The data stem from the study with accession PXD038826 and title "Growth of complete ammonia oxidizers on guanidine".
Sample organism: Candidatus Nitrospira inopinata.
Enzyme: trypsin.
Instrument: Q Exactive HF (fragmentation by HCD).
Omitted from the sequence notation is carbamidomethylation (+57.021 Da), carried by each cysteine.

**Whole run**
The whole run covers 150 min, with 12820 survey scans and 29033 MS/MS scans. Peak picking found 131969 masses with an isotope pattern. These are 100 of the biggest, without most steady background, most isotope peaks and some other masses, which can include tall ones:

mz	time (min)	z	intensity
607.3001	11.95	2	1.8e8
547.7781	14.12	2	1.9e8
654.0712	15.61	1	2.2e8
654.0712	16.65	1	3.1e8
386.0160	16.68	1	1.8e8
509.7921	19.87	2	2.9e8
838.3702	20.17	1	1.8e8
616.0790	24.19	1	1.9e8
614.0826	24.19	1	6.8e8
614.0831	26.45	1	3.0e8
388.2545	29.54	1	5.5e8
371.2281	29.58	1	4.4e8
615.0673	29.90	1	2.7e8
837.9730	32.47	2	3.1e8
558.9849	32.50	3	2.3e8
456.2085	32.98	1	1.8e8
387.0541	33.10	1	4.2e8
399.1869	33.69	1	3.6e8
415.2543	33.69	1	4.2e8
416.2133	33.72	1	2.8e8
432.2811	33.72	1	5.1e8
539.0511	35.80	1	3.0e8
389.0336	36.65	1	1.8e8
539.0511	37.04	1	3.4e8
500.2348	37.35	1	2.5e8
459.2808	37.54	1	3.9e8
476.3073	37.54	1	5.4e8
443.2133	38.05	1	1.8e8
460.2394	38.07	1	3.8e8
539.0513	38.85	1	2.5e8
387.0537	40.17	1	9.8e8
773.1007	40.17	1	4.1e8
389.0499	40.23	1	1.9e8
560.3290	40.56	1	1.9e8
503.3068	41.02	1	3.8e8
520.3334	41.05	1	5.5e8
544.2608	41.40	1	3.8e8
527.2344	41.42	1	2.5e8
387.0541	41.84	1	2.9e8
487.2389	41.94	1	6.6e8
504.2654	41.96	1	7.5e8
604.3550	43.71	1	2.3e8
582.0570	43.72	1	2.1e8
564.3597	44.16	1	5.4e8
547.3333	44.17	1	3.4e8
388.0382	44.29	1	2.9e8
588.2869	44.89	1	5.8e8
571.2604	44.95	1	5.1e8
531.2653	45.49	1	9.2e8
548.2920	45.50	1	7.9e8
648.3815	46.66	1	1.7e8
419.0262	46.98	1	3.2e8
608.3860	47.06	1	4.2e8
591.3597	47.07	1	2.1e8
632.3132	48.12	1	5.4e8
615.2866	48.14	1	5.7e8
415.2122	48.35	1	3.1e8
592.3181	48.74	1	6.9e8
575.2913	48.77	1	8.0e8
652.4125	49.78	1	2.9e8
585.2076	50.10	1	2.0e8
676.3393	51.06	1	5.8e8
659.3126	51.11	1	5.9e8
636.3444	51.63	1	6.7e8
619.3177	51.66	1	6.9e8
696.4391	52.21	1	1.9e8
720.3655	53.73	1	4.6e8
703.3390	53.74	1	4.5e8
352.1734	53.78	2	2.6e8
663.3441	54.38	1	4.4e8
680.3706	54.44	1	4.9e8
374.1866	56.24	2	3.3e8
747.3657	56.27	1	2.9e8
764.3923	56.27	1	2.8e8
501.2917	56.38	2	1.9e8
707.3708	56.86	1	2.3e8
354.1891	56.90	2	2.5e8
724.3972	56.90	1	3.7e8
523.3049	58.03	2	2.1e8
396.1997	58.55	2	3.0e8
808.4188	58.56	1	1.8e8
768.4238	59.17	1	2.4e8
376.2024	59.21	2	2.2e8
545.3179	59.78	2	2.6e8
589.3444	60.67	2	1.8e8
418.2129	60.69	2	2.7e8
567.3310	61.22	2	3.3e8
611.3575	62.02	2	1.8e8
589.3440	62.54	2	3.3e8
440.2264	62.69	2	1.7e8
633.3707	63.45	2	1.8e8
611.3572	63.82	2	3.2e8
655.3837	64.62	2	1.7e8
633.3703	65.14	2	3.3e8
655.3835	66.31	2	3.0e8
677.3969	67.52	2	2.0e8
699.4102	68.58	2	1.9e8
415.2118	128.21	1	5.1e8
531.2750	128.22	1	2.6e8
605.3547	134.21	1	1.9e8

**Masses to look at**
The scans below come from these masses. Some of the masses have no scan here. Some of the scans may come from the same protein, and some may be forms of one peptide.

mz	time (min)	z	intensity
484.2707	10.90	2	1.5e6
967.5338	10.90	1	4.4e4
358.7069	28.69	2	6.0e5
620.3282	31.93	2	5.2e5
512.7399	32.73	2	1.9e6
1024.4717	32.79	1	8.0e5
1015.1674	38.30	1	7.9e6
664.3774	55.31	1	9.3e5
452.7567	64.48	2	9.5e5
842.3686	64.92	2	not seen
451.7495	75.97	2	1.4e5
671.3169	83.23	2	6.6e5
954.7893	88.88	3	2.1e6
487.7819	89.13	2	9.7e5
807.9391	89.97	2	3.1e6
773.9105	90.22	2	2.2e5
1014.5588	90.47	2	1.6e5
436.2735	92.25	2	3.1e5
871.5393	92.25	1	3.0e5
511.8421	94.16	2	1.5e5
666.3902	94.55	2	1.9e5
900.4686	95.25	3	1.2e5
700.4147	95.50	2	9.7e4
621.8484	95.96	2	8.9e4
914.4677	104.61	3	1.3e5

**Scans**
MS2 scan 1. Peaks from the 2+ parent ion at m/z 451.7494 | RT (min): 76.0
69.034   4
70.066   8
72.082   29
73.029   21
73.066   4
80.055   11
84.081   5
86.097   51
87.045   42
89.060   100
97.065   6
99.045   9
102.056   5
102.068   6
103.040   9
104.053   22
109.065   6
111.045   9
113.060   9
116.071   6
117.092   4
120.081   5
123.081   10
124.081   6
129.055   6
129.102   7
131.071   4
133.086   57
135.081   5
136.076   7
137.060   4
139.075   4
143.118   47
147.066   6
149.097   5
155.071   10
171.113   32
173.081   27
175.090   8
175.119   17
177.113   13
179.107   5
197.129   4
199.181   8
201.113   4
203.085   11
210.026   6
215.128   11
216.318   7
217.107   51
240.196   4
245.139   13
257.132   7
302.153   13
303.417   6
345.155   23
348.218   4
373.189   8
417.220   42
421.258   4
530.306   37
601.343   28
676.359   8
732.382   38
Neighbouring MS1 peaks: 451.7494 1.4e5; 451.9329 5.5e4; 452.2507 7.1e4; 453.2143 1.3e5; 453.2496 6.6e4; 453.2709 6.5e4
Fragment matches: 72.082 is imm(V), 86.097 is imm(L/I), 104.053 is imm(M), 143.118 is a2, 171.113 is b2, 175.119 is y1, 302.153 is b3, 373.189 is b4, 417.220 is y4, 530.306 is y5, 601.343 is y6, 732.382 is y7
Match: AVMALGANR (98%)

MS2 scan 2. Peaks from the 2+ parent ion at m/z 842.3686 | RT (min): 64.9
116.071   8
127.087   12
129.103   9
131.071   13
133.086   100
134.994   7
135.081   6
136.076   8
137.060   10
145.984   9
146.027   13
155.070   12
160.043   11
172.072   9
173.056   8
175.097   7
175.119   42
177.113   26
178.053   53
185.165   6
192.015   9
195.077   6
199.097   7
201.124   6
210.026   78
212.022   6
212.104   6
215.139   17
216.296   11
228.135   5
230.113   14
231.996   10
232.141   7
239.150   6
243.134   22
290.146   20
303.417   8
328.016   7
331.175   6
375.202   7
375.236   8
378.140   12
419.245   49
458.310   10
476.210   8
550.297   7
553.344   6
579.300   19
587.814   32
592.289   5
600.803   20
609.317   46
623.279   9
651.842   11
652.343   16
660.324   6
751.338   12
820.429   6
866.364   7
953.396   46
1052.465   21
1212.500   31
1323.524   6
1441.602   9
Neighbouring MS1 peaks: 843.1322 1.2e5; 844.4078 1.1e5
Fragment matches: 175.119 is y1, 215.139 is a2, 243.134 is b2, 290.146 is y2, 476.210 is y4, 623.279 is y5, 751.338 is y6, 866.364 is y7, 953.396 is y8, 1052.465 is y9, 1212.500 is y10, 1323.524 is y11-NH3, 1441.602 is y12
Match: LETQCVSDQFADDR (99%)

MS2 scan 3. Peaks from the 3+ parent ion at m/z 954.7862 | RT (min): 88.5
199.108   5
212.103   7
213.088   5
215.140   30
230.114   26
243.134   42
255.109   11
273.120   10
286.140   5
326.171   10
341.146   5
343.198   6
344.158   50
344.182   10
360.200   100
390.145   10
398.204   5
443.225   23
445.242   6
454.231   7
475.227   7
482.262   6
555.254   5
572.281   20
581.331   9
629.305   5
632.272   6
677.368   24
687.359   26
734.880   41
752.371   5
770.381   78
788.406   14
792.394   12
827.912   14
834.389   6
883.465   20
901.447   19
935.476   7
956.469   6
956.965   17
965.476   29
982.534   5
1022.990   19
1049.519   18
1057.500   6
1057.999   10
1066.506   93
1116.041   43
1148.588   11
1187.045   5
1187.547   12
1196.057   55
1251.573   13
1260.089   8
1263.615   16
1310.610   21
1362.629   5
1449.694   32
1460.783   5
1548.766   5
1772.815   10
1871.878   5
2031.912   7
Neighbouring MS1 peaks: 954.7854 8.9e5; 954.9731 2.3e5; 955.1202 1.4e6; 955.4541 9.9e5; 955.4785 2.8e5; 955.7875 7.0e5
Fragment matches: 199.108 is internal PT, 212.103 is internal TQ-H2O, 213.088 is internal PN[+0.9840], 215.140 is a2, 230.114 is internal TQ, 243.134 is b2, 326.171 is b3-H2O, 344.182 is b3, 360.200 is y3, 390.145 is internal TQC, 454.231 is b4-H2O, 475.227 is y4, 555.254 is y5-NH3, 572.281 is y5, 632.272 is b5, 677.368 is y12 2+, 734.880 is y13 2+, 752.371 is y7-H2O, 770.381 is y7, 792.394 is y14 2+, 827.912 is y15 2+, 883.465 is y8, 901.447 is y16 2+, 956.469 is y17-H2O 2+, 956.965 is y17-NH3 2+, 965.476 is y17 2+, 982.534 is y9, 1022.990 is y18 2+, 1057.500 is y19-H2O 2+, 1057.999 is y19-NH3 2+, 1066.506 is y19 2+, 1116.041 is y20 2+, 1187.045 is y21-H2O 2+, 1187.547 is y21-NH3 2+, 1196.057 is y21 2+, 1251.573 is y22-NH3 2+, 1260.089 is y22 2+, 1310.610 is y23 2+
Match: LETQCVSDQFADDRNTVIPTPN[+0.9840]GQR (99%)

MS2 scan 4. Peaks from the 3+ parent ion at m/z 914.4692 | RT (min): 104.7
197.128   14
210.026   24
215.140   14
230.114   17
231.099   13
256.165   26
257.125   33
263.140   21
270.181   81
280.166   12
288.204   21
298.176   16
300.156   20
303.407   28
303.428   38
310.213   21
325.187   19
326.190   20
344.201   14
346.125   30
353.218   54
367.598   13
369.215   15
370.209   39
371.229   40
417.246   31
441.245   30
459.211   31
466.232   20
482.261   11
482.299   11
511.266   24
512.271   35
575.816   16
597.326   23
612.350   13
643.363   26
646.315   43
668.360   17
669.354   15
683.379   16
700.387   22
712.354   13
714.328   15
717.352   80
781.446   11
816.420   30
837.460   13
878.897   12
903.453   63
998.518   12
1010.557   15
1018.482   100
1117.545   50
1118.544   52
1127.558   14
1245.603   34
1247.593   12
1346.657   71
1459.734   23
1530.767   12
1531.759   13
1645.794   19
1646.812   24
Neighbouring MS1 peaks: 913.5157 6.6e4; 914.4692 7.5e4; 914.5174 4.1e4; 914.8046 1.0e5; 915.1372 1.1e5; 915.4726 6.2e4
Fragment matches: 197.128 is internal LT-H2O, 215.140 is internal LT, 230.114 is internal TQ, 231.099 is internal TE, 270.181 is b2, 280.166 is internal PLS-H2O, 288.204 is y2, 298.176 is internal PLS, 300.156 is internal ALD, 346.125 is internal TED, 353.218 is b3-H2O, 369.215 is internal PLSA, 371.229 is b3, 417.246 is y3, 459.211 is internal LTED, 482.261 is b4-H2O, 482.299 is internal PLSAL, 597.326 is internal PLSALD, 646.315 is y5, 712.354 is b6, 717.352 is y6, 816.420 is y7, 903.453 is y8, 1018.482 is y9, 1117.545 is y10, 1118.544 is y10 M+1, 1245.603 is y11, 1346.657 is y12, 1459.734 is y13, 1530.767 is y14, 1531.759 is y14 M+1, 1645.794 is y15
Match: [+43.0058]-LLTEDPLSALDALTQVDSVANDELR (90%)

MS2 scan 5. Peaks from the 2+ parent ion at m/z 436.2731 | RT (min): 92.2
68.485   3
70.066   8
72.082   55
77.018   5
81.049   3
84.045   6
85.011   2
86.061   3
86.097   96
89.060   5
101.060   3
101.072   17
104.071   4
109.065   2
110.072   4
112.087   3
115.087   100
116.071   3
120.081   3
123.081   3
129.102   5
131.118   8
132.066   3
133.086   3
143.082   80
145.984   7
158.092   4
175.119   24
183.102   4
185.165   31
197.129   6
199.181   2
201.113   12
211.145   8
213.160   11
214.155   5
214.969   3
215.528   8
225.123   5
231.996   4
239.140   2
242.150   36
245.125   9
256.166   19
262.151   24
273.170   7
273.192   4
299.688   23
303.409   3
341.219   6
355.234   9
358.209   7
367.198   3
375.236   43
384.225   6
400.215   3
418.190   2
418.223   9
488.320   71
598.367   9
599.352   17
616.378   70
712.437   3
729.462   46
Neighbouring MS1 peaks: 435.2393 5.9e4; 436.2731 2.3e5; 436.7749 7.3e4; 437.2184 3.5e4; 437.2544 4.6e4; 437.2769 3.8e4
Fragment matches: 72.082 is imm(V), 84.045 is imm(Q-NH3), 86.097 is imm(L/I), 101.072 is imm(Q), 112.087 is imm(R-NH3), 115.087 is a1, 143.082 is b1, 158.092 is y1-NH3, 175.119 is y1, 214.155 is internal LQ-CO, 242.150 is internal LQ, 245.125 is y2-NH3, 256.166 is b2, 262.151 is y2, 299.688 is y5-H2O 2+, 355.234 is internal LQI, 358.209 is y3-NH3, 367.198 is b3-NH3, 375.236 is y3, 384.225 is b3, 488.320 is y4, 598.367 is y5-H2O, 599.352 is y5-NH3, 616.378 is y5, 712.437 is y6-NH3, 729.462 is y6
Match: [+43.0058]-VLQILSR (85%)

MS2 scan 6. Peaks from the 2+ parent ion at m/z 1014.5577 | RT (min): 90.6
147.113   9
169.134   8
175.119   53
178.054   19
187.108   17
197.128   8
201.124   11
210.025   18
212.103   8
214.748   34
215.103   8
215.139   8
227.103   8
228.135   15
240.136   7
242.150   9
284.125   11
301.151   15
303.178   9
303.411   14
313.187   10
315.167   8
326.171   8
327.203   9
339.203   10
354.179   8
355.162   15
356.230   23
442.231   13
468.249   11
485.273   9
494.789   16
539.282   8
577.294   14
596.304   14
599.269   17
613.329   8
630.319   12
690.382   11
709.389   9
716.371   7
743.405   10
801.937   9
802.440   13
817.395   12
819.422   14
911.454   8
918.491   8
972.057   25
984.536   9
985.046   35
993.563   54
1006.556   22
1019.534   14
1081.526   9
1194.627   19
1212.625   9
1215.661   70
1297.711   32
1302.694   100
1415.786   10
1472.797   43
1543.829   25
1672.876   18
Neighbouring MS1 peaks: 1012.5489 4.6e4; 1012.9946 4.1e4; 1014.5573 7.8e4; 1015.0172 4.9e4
Fragment matches: 169.134 is internal PV-CO, 175.119 is y1, 197.128 is internal PV, 201.124 is internal IS, 228.135 is b2, 242.150 is internal AGI, 339.203 is b3-NH3, 356.230 is b3, 468.249 is b4-NH3, 485.273 is b4, 539.282 is b5-NH3, 577.294 is y5, 596.304 is b6-NH3, 613.329 is b6, 690.382 is y6, 709.389 is b7-NH3, 819.422 is y7, 918.491 is y8, 1019.534 is y9, 1215.661 is y11, 1302.694 is y12, 1415.786 is y13, 1472.797 is y14, 1543.829 is y15, 1672.876 is y16
Match: [+43.0058]-AIKEAGISPVTVEISSLDR (55%) / AIK[+43.0058]EAGISPVTVEISSLDR (35%)

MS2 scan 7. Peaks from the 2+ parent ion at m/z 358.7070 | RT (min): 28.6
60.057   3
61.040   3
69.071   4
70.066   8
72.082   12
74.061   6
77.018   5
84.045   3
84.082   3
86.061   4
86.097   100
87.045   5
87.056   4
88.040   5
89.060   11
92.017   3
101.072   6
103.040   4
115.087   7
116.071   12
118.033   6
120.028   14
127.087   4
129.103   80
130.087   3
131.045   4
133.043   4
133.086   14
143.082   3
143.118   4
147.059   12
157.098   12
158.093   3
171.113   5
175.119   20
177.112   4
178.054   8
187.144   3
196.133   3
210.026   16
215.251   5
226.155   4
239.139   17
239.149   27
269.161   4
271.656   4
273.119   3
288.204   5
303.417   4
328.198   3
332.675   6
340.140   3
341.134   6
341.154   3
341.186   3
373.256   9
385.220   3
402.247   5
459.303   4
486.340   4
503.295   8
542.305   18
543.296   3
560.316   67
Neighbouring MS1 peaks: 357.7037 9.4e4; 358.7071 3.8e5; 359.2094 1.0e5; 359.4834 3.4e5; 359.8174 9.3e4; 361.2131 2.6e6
Fragment matches: none
Match: not identified

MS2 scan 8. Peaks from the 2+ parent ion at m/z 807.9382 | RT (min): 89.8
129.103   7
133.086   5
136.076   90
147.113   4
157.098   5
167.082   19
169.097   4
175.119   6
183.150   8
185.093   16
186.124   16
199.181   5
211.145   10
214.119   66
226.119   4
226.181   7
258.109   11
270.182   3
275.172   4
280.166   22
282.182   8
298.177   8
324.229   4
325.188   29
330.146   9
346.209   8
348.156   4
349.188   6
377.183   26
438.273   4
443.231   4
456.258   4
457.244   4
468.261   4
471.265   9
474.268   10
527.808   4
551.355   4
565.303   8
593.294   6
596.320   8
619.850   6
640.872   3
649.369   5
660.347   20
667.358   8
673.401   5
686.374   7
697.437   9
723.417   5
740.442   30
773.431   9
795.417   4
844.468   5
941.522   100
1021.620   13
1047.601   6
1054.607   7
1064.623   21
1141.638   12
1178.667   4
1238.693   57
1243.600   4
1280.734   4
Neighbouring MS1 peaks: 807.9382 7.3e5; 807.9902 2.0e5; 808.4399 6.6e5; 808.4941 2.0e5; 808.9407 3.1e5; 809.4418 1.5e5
Fragment matches: 129.103 is y1-H2O, 136.076 is imm(Y), 147.113 is y1, 157.098 is internal PS-CO, 167.082 is internal PS-H2O, 169.097 is internal PA, 183.150 is internal LP-CO, 185.093 is internal PS, 186.124 is a2, 211.145 is internal LP, 214.119 is b2, 275.172 is y3, 280.166 is internal PSL-H2O, 282.182 is internal LPA, 298.177 is internal PSL, 330.146 is internal YPS-H2O, 346.209 is y4, 348.156 is internal YPS, 349.188 is a3, 377.183 is b3, 457.244 is y5-NH3, 468.261 is internal PALW, 471.265 is y9 2+, 474.268 is y5, 527.808 is y10 2+, 596.320 is internal PALWQ, 619.850 is y12 2+, 660.347 is y6, 667.358 is internal PALWQA, 773.431 is y7, 844.468 is y8, 941.522 is y9, 1054.607 is y10, 1141.638 is y11, 1238.693 is y12
Match: [+43.0058]-GIYPSLPALWQAGAK (85%)

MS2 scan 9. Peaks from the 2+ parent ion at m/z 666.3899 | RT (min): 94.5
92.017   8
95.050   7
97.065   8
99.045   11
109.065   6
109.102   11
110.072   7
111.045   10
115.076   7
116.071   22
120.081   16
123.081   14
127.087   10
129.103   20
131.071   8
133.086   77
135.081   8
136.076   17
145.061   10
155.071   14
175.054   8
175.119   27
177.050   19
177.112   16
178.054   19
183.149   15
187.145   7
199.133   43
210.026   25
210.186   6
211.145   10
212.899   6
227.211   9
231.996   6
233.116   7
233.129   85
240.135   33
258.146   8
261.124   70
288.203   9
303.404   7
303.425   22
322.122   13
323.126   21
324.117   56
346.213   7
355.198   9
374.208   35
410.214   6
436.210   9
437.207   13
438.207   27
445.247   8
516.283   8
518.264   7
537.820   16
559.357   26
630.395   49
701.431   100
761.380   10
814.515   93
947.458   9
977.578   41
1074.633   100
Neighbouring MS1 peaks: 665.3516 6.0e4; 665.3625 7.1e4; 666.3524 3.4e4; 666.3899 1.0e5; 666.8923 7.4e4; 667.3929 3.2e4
Fragment matches: 136.076 is imm(Y), 145.061 is b1, 175.119 is y1, 240.135 is b2-H2O, 258.146 is b2, 288.203 is y2, 355.198 is b3, 374.208 is internal LPY, 445.247 is internal PYLA, 516.283 is internal PYLAA, 518.264 is b4, 537.820 is y10 2+, 559.357 is y5, 630.395 is y6, 701.431 is y7, 814.515 is y8, 977.578 is y9, 1074.633 is y10
Match: [+43.0058]-TLPYLAASALLR (85%)

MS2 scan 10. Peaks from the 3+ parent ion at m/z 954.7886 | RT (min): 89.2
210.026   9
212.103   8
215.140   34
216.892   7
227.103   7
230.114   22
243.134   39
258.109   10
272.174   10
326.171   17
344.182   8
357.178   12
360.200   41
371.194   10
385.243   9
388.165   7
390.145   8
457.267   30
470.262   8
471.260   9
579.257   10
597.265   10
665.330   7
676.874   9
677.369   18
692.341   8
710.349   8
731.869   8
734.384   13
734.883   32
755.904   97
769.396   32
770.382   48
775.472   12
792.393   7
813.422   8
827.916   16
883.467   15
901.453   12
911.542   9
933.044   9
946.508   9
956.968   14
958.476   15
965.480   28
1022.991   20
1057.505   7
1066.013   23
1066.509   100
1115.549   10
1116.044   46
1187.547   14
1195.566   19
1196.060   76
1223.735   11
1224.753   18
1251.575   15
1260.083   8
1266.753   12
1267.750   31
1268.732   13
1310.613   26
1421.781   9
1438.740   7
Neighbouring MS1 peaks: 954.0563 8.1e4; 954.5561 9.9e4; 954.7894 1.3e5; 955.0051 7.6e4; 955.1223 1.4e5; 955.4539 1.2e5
The same precursor as scan 3. The peaks in common include that scan's y16 2+, y17 2+, y18 2+, y19 2+, y20 2+, y21 2+, y22 2+ and y23 2+.
Fragment matches: 212.103 is internal TQ-H2O, 215.140 is a2, 230.114 is internal TQ, 243.134 is b2, 326.171 is b3-H2O, 344.182 is b3, 360.200 is y3, 388.165 is internal QCV, 390.145 is internal TQC, 677.369 is y12 2+, 734.883 is y13 2+, 770.382 is y7, 792.393 is y14 2+, 827.916 is y15 2+, 883.467 is y8, 901.453 is y16 2+, 956.968 is y17-NH3 2+, 965.480 is y17 2+, 1022.991 is y18 2+, 1057.505 is y19-H2O 2+, 1066.509 is y19 2+, 1116.044 is y20 2+, 1187.547 is y21-NH3 2+, 1196.060 is y21 2+, 1251.575 is y22-NH3 2+, 1260.083 is y22 2+, 1310.613 is y23 2+
Match: LETQCVSDQFADDRNTVIPTPN[+0.9840]GQR (98%)

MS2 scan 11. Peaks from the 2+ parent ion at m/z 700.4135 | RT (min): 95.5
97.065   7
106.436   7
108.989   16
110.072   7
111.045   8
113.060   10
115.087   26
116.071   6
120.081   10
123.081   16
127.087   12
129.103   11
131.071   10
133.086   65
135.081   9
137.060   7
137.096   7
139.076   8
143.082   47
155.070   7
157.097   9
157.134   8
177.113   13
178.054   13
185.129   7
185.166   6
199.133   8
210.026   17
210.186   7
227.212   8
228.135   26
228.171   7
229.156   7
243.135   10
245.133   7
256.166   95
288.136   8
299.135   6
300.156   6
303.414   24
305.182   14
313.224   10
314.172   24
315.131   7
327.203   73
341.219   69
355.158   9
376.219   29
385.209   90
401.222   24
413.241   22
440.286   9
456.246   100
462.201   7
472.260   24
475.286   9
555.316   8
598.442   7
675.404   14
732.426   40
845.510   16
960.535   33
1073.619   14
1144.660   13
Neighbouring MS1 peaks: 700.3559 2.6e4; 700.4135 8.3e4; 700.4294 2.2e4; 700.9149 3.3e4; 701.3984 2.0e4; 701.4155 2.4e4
Fragment matches: 115.087 is a1, 129.103 is y1-H2O, 143.082 is b1, 228.135 is internal VAG, 228.171 is a2, 256.166 is b2, 300.156 is internal ALD, 305.182 is y3, 327.203 is b3, 341.219 is internal LVAG, 376.219 is y4, 413.241 is internal IALD, 440.286 is b4, 472.260 is y10-NH3 2+, 475.286 is y5, 555.316 is b5, 675.404 is y7, 732.426 is y8, 845.510 is y9, 960.535 is y10, 1073.619 is y11, 1144.660 is y12
Match: [+43.0058]-VIALDLGSLVAGTK (85%)

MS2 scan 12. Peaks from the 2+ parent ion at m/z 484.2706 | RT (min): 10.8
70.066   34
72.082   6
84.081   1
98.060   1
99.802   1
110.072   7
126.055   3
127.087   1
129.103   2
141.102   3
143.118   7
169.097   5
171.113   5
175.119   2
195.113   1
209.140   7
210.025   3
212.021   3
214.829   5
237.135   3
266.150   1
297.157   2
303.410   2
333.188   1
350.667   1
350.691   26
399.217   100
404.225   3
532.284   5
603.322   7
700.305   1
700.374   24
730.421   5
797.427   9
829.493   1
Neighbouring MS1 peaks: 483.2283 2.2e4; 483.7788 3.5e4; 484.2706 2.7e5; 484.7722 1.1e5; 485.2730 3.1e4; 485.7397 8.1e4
Fragment matches: 70.066 is imm(P), 72.082 is imm(V), 141.102 is internal AP-CO, 143.118 is a2, 169.097 is internal AP, 171.113 is b2, 175.119 is y1, 195.113 is internal PP, 266.150 is internal APP, 297.157 is internal PAQ, 333.188 is y3, 350.691 is y7 2+, 399.217 is y8 2+, 404.225 is y4, 532.284 is y5, 603.322 is y6, 700.374 is y7, 797.427 is y8
Match: VAPPAQATGR (99%)

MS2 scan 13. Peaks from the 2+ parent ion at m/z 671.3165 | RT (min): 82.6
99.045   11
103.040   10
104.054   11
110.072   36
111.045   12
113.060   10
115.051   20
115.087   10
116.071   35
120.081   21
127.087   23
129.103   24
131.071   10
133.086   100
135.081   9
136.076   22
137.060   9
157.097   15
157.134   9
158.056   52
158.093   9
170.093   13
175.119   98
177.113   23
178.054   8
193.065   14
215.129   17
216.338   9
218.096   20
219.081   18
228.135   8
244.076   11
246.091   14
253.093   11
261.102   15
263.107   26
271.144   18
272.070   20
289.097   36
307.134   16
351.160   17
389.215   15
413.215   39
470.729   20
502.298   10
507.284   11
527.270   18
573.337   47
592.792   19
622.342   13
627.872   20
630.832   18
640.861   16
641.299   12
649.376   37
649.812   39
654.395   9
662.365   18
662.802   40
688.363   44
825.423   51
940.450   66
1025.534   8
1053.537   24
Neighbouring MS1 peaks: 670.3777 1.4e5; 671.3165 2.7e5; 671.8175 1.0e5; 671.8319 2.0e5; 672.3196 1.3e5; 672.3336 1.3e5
Fragment matches: 104.054 is imm(M), 110.072 is imm(H), 158.056 is b1, 158.093 is y1-NH3, 175.119 is y1, 253.093 is internal DH, 261.102 is a2, 272.070 is b2-NH3, 289.097 is b2, 389.215 is y3, 413.215 is y7 2+, 470.729 is y8 2+, 502.298 is y4, 527.270 is y9 2+, 573.337 is y5, 592.792 is y10 2+, 662.802 is p-NH3 2+, 688.363 is y6, 825.423 is y7, 940.450 is y8, 1053.537 is y9
Match: [+43.0058]-NMLDHDAIVDR (85%)

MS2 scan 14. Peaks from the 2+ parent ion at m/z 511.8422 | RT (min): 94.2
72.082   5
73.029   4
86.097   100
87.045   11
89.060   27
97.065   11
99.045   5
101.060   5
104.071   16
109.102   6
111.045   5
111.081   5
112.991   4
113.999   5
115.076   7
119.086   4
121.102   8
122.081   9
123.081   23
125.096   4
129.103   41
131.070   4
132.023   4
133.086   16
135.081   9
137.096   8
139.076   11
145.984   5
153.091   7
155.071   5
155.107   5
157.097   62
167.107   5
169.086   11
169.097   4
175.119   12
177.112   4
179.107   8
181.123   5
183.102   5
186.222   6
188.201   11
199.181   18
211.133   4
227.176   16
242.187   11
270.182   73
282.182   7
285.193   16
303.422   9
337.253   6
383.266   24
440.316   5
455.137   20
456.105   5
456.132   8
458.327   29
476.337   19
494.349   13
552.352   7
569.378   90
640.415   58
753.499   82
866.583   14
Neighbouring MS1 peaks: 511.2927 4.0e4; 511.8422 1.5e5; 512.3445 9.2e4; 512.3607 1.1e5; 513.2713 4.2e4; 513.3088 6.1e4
Fragment matches: 86.097 is imm(L/I), 129.103 is a1, 157.097 is b1, 169.097 is internal AP, 175.119 is y1, 199.181 is internal IL-CO, 227.176 is internal IL, 242.187 is a2, 270.182 is b2, 282.182 is internal LAP, 285.193 is y5 2+, 383.266 is b3, 552.352 is y5-NH3, 569.378 is y5, 640.415 is y6, 753.499 is y7, 866.583 is y8
Match: [+43.0058]-LILAPALIR (90%)

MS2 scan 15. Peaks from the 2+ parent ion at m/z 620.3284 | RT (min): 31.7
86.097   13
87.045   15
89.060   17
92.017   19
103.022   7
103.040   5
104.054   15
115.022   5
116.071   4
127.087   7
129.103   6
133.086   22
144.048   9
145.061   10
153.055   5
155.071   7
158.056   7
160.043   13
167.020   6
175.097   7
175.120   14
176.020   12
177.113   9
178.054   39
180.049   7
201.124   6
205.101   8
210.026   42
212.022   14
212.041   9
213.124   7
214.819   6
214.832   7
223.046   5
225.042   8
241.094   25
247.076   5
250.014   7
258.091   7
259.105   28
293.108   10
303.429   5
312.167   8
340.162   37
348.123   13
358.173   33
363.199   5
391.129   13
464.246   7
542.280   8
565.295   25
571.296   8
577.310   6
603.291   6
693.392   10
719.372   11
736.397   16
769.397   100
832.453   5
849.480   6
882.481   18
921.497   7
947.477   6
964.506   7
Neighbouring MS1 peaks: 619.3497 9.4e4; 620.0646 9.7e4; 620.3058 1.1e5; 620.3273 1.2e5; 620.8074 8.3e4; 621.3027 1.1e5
Fragment matches: 86.097 is imm(L/I), 158.056 is b1, 175.120 is y1, 241.094 is b2-H2O, 259.105 is b2, 340.162 is b3-H2O, 358.173 is b3, 571.296 is y5, 769.397 is y7, 882.481 is y8
Match: [+43.0058]-NTVIPTPNGQR (85%)

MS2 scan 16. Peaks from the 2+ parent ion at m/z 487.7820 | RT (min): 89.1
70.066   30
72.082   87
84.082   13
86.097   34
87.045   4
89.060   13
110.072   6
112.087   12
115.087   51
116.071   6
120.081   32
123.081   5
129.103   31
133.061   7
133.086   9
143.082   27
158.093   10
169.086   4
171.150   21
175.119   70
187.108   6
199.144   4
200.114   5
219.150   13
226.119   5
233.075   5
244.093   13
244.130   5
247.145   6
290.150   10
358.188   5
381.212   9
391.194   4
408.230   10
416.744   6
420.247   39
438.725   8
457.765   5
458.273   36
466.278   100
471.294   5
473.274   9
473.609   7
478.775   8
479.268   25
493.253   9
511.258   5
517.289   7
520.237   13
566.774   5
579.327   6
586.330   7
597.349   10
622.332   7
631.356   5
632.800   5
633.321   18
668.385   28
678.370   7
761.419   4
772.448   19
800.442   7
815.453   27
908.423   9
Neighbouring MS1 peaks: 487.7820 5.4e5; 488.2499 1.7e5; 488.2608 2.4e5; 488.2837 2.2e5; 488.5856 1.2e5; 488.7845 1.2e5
Fragment matches: 70.066 is imm(P), 72.082 is imm(V), 112.087 is imm(R-NH3), 115.087 is a1, 120.081 is imm(F), 143.082 is b1, 158.093 is y1-NH3, 175.119 is y1, 187.108 is internal SV, 290.150 is b2, 408.230 is y7-NH3 2+, 416.744 is y7 2+, 458.273 is y4, 478.775 is p-H2O 2+, 479.268 is p-NH3 2+, 517.289 is b4, 597.349 is y5-NH3, 668.385 is y6-NH3, 772.448 is a7, 800.442 is b7, 815.453 is y7-NH3
Match: [+43.0058]-VFARPSVR (85%)

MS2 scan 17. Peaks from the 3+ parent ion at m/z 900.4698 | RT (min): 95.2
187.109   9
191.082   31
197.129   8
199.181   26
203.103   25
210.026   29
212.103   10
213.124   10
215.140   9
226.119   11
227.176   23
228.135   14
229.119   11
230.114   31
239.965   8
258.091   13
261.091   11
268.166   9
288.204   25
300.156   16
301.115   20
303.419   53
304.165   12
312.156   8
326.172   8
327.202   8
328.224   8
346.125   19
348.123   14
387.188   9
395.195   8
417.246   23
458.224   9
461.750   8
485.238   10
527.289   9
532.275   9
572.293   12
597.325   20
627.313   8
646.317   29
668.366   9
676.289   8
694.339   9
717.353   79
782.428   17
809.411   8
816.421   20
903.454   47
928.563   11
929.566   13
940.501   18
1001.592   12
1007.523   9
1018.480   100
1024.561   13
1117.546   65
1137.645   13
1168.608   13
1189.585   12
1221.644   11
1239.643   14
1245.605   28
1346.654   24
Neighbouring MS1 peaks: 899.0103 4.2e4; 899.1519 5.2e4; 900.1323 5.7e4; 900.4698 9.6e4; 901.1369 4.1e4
Fragment matches: 187.109 is internal SV, 197.129 is internal LT-H2O, 199.181 is a2, 212.103 is internal TQ-H2O, 215.140 is internal LT, 227.176 is b2, 228.135 is internal QV, 229.119 is internal LD, 230.114 is internal TQ, 288.204 is y2, 300.156 is internal ALD, 301.115 is internal AND, 326.172 is internal DPL, 328.224 is b3, 346.125 is internal TED, 387.188 is internal SALD, 417.246 is y3, 532.275 is y4, 572.293 is b5, 597.325 is internal PLSALD, 646.317 is y5, 717.353 is y6, 782.428 is b7, 816.421 is y7, 903.454 is y8, 940.501 is b9, 1018.480 is y9, 1117.546 is y10, 1168.608 is b11, 1221.644 is b12-H2O, 1239.643 is b12, 1245.605 is y11, 1346.654 is y12
Match: LLTEDPLSALDALTQVDSVANDELR selected as M+1 (99%)

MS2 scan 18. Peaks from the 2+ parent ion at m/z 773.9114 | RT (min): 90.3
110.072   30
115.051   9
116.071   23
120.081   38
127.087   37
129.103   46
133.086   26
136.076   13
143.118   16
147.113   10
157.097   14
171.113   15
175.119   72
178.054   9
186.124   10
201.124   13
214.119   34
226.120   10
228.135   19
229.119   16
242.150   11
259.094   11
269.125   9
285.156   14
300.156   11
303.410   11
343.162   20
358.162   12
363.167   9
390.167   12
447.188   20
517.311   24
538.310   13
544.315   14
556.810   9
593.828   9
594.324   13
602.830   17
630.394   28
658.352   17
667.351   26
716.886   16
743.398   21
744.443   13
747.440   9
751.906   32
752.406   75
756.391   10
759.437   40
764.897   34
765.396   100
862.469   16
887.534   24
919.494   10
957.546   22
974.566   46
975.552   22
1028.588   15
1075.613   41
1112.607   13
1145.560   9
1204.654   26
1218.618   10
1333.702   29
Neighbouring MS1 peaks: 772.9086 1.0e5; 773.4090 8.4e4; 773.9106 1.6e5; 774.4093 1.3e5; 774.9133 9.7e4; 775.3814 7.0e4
Fragment matches: 115.051 is b1, 175.119 is y1, 186.124 is a2, 201.124 is internal LS, 214.119 is b2, 229.119 is internal VE, 259.094 is internal EE, 343.162 is b3, 358.162 is internal VEE, 517.311 is y5, 538.310 is y10 2+, 593.828 is y11-H2O 2+, 594.324 is y11-NH3 2+, 602.830 is y11 2+, 630.394 is y6, 658.352 is y12-H2O 2+, 667.351 is y12 2+, 716.886 is y13 2+, 759.437 is y7, 764.897 is p-H2O 2+, 765.396 is p-NH3 2+, 887.534 is y8, 957.546 is y9-NH3, 974.566 is y9, 1075.613 is y10, 1204.654 is y11, 1333.702 is y12
Match: [+43.0058]-AVEETSKELSALAR (85%)

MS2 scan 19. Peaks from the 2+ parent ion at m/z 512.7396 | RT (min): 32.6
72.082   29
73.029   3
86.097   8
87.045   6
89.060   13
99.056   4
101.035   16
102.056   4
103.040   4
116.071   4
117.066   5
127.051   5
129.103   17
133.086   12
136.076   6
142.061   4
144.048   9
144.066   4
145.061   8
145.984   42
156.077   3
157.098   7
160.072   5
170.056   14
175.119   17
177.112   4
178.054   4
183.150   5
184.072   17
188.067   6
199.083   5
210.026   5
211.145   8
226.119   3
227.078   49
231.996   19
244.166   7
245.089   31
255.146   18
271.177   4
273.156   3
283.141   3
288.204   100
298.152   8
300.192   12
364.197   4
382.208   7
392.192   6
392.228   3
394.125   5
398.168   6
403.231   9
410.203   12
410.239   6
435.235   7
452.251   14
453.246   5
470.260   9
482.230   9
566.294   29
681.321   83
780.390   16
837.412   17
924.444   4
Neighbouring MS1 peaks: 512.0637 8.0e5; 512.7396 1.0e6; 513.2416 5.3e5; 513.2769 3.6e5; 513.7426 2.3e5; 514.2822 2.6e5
Fragment matches: 72.082 is imm(V), 86.097 is imm(L/I), 101.035 is b1, 117.066 is internal SG-CO, 127.051 is internal SG-H2O, 129.103 is internal GV-CO, 136.076 is imm(Y), 145.061 is internal SG, 157.098 is internal GV, 160.072 is a2, 170.056 is b2-H2O, 175.119 is y1, 188.067 is b2, 227.078 is b3-H2O, 245.089 is b3, 271.177 is y2-NH3, 288.204 is y2, 394.125 is internal DYD, 403.231 is y3, 410.203 is y7-H2O 2+, 566.294 is y4, 681.321 is y5, 780.390 is y6, 837.412 is y7, 924.444 is y8
Match: [+43.0058]-GSGVDYDLR (90%)

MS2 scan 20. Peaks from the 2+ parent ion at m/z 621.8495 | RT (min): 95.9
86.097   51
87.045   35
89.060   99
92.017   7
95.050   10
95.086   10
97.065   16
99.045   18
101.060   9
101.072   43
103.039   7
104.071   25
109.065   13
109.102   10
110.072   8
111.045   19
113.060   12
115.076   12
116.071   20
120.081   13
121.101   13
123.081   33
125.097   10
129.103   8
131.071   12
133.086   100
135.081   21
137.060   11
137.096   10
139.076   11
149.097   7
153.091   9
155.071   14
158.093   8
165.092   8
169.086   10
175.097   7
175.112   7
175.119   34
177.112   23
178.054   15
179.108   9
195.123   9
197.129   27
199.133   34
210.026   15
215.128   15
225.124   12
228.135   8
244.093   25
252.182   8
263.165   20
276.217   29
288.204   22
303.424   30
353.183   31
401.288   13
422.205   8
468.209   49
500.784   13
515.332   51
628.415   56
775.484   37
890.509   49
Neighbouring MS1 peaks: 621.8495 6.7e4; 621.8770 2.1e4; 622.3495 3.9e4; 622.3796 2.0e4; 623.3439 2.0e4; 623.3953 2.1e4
Fragment matches: 86.097 is imm(L/I), 101.072 is imm(Q), 120.081 is imm(F), 158.093 is y1-NH3, 175.119 is y1, 197.129 is a2, 225.124 is b2, 288.204 is y2, 353.183 is b3, 401.288 is y3, 468.209 is b4, 500.784 is y8-H2O 2+, 515.332 is y4, 628.415 is y5, 775.484 is y6, 890.509 is y7
Match: [-17.0265]-QIQDFINLLR (99%)

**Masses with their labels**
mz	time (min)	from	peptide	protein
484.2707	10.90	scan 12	VAPPAQATGR	ddlB
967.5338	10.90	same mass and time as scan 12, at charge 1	VAPPAQATGR	ddlB
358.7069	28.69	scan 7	not assigned	-
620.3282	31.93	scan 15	[+43.0058]-NTVIPTPNGQR	Putative Iron(III) dicitrate transport protein FecA (A0A0S4KUJ1)
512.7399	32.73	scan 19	[+43.0058]-GSGVDYDLR	nuoD
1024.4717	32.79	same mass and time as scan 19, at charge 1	[+43.0058]-GSGVDYDLR	nuoD
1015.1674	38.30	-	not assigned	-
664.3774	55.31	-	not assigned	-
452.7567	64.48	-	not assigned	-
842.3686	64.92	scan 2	LETQCVSDQFADDR	Putative Iron(III) dicitrate transport protein FecA (A0A0S4KUJ1)
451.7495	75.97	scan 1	AVMALGANR	metE
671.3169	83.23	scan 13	[+43.0058]-NMLDHDAIVDR	Putative Iron(III) dicitrate transport protein FecA (A0A0S4KUJ1)
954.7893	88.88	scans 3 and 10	LETQCVSDQFADDRNTVIPTPN[+0.9840]GQR	Putative Iron(III) dicitrate transport protein FecA (A0A0S4KUJ1)
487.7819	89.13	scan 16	[+43.0058]-VFARPSVR	Heat shock protein, Hsp20 family (A0A0S4KVD4)
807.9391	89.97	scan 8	[+43.0058]-GIYPSLPALWQAGAK	Putative Iron(III) dicitrate transport protein FecA (A0A0S4KUJ1)
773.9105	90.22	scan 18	[+43.0058]-AVEETSKELSALAR	CHAT domain-containing protein (A0A0S4KVA3)
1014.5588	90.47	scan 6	[+43.0058]-AIKEAGISPVTVEISSLDR (site uncertain)	tig
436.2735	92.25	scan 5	[+43.0058]-VLQILSR	clpC
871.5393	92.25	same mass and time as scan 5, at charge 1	[+43.0058]-VLQILSR	clpC
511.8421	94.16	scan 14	[+43.0058]-LILAPALIR	CHAT domain-containing protein (A0A0S4KVA3)
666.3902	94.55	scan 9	[+43.0058]-TLPYLAASALLR	CHAT domain-containing protein (A0A0S4KVA3)
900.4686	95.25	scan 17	LLTEDPLSALDALTQVDSVANDELR selected as M+1	CHAT domain-containing protein (A0A0S4KVA3)
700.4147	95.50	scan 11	[+43.0058]-VIALDLGSLVAGTK	clpC
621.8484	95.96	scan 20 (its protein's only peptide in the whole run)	[-17.0265]-QIQDFINLLR	accB (rests on one peptide)
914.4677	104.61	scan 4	[+43.0058]-LLTEDPLSALDALTQVDSVANDELR	CHAT domain-containing protein (A0A0S4KVA3)

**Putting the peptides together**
- Scans 2, 3, 8, 10, 13 and 15: 5 peptides of Putative Iron(III) dicitrate transport protein FecA (NITINOP_1884, A0A0S4KUJ1, Candidatus Nitrospira). These scans cover residues 706-730, 760-770 and 773-787 of its 790 residues.
- Scans 4, 9, 14, 17 and 18: 4 peptides of CHAT domain-containing protein (NITINOP_0595, A0A0S4KVA3, Candidatus Nitrospira). These scans cover residues 416-429, 450-474, 545-556 and 1569-1577 of its 2601 residues.
- Scans 5 and 11: 2 peptides of Negative regulator of genetic competence ClpC/MecB (clpC, A0A0S4KTH2, Candidatus Nitrospira). These scans cover residues 189-195 and 236-249 of its 808 residues.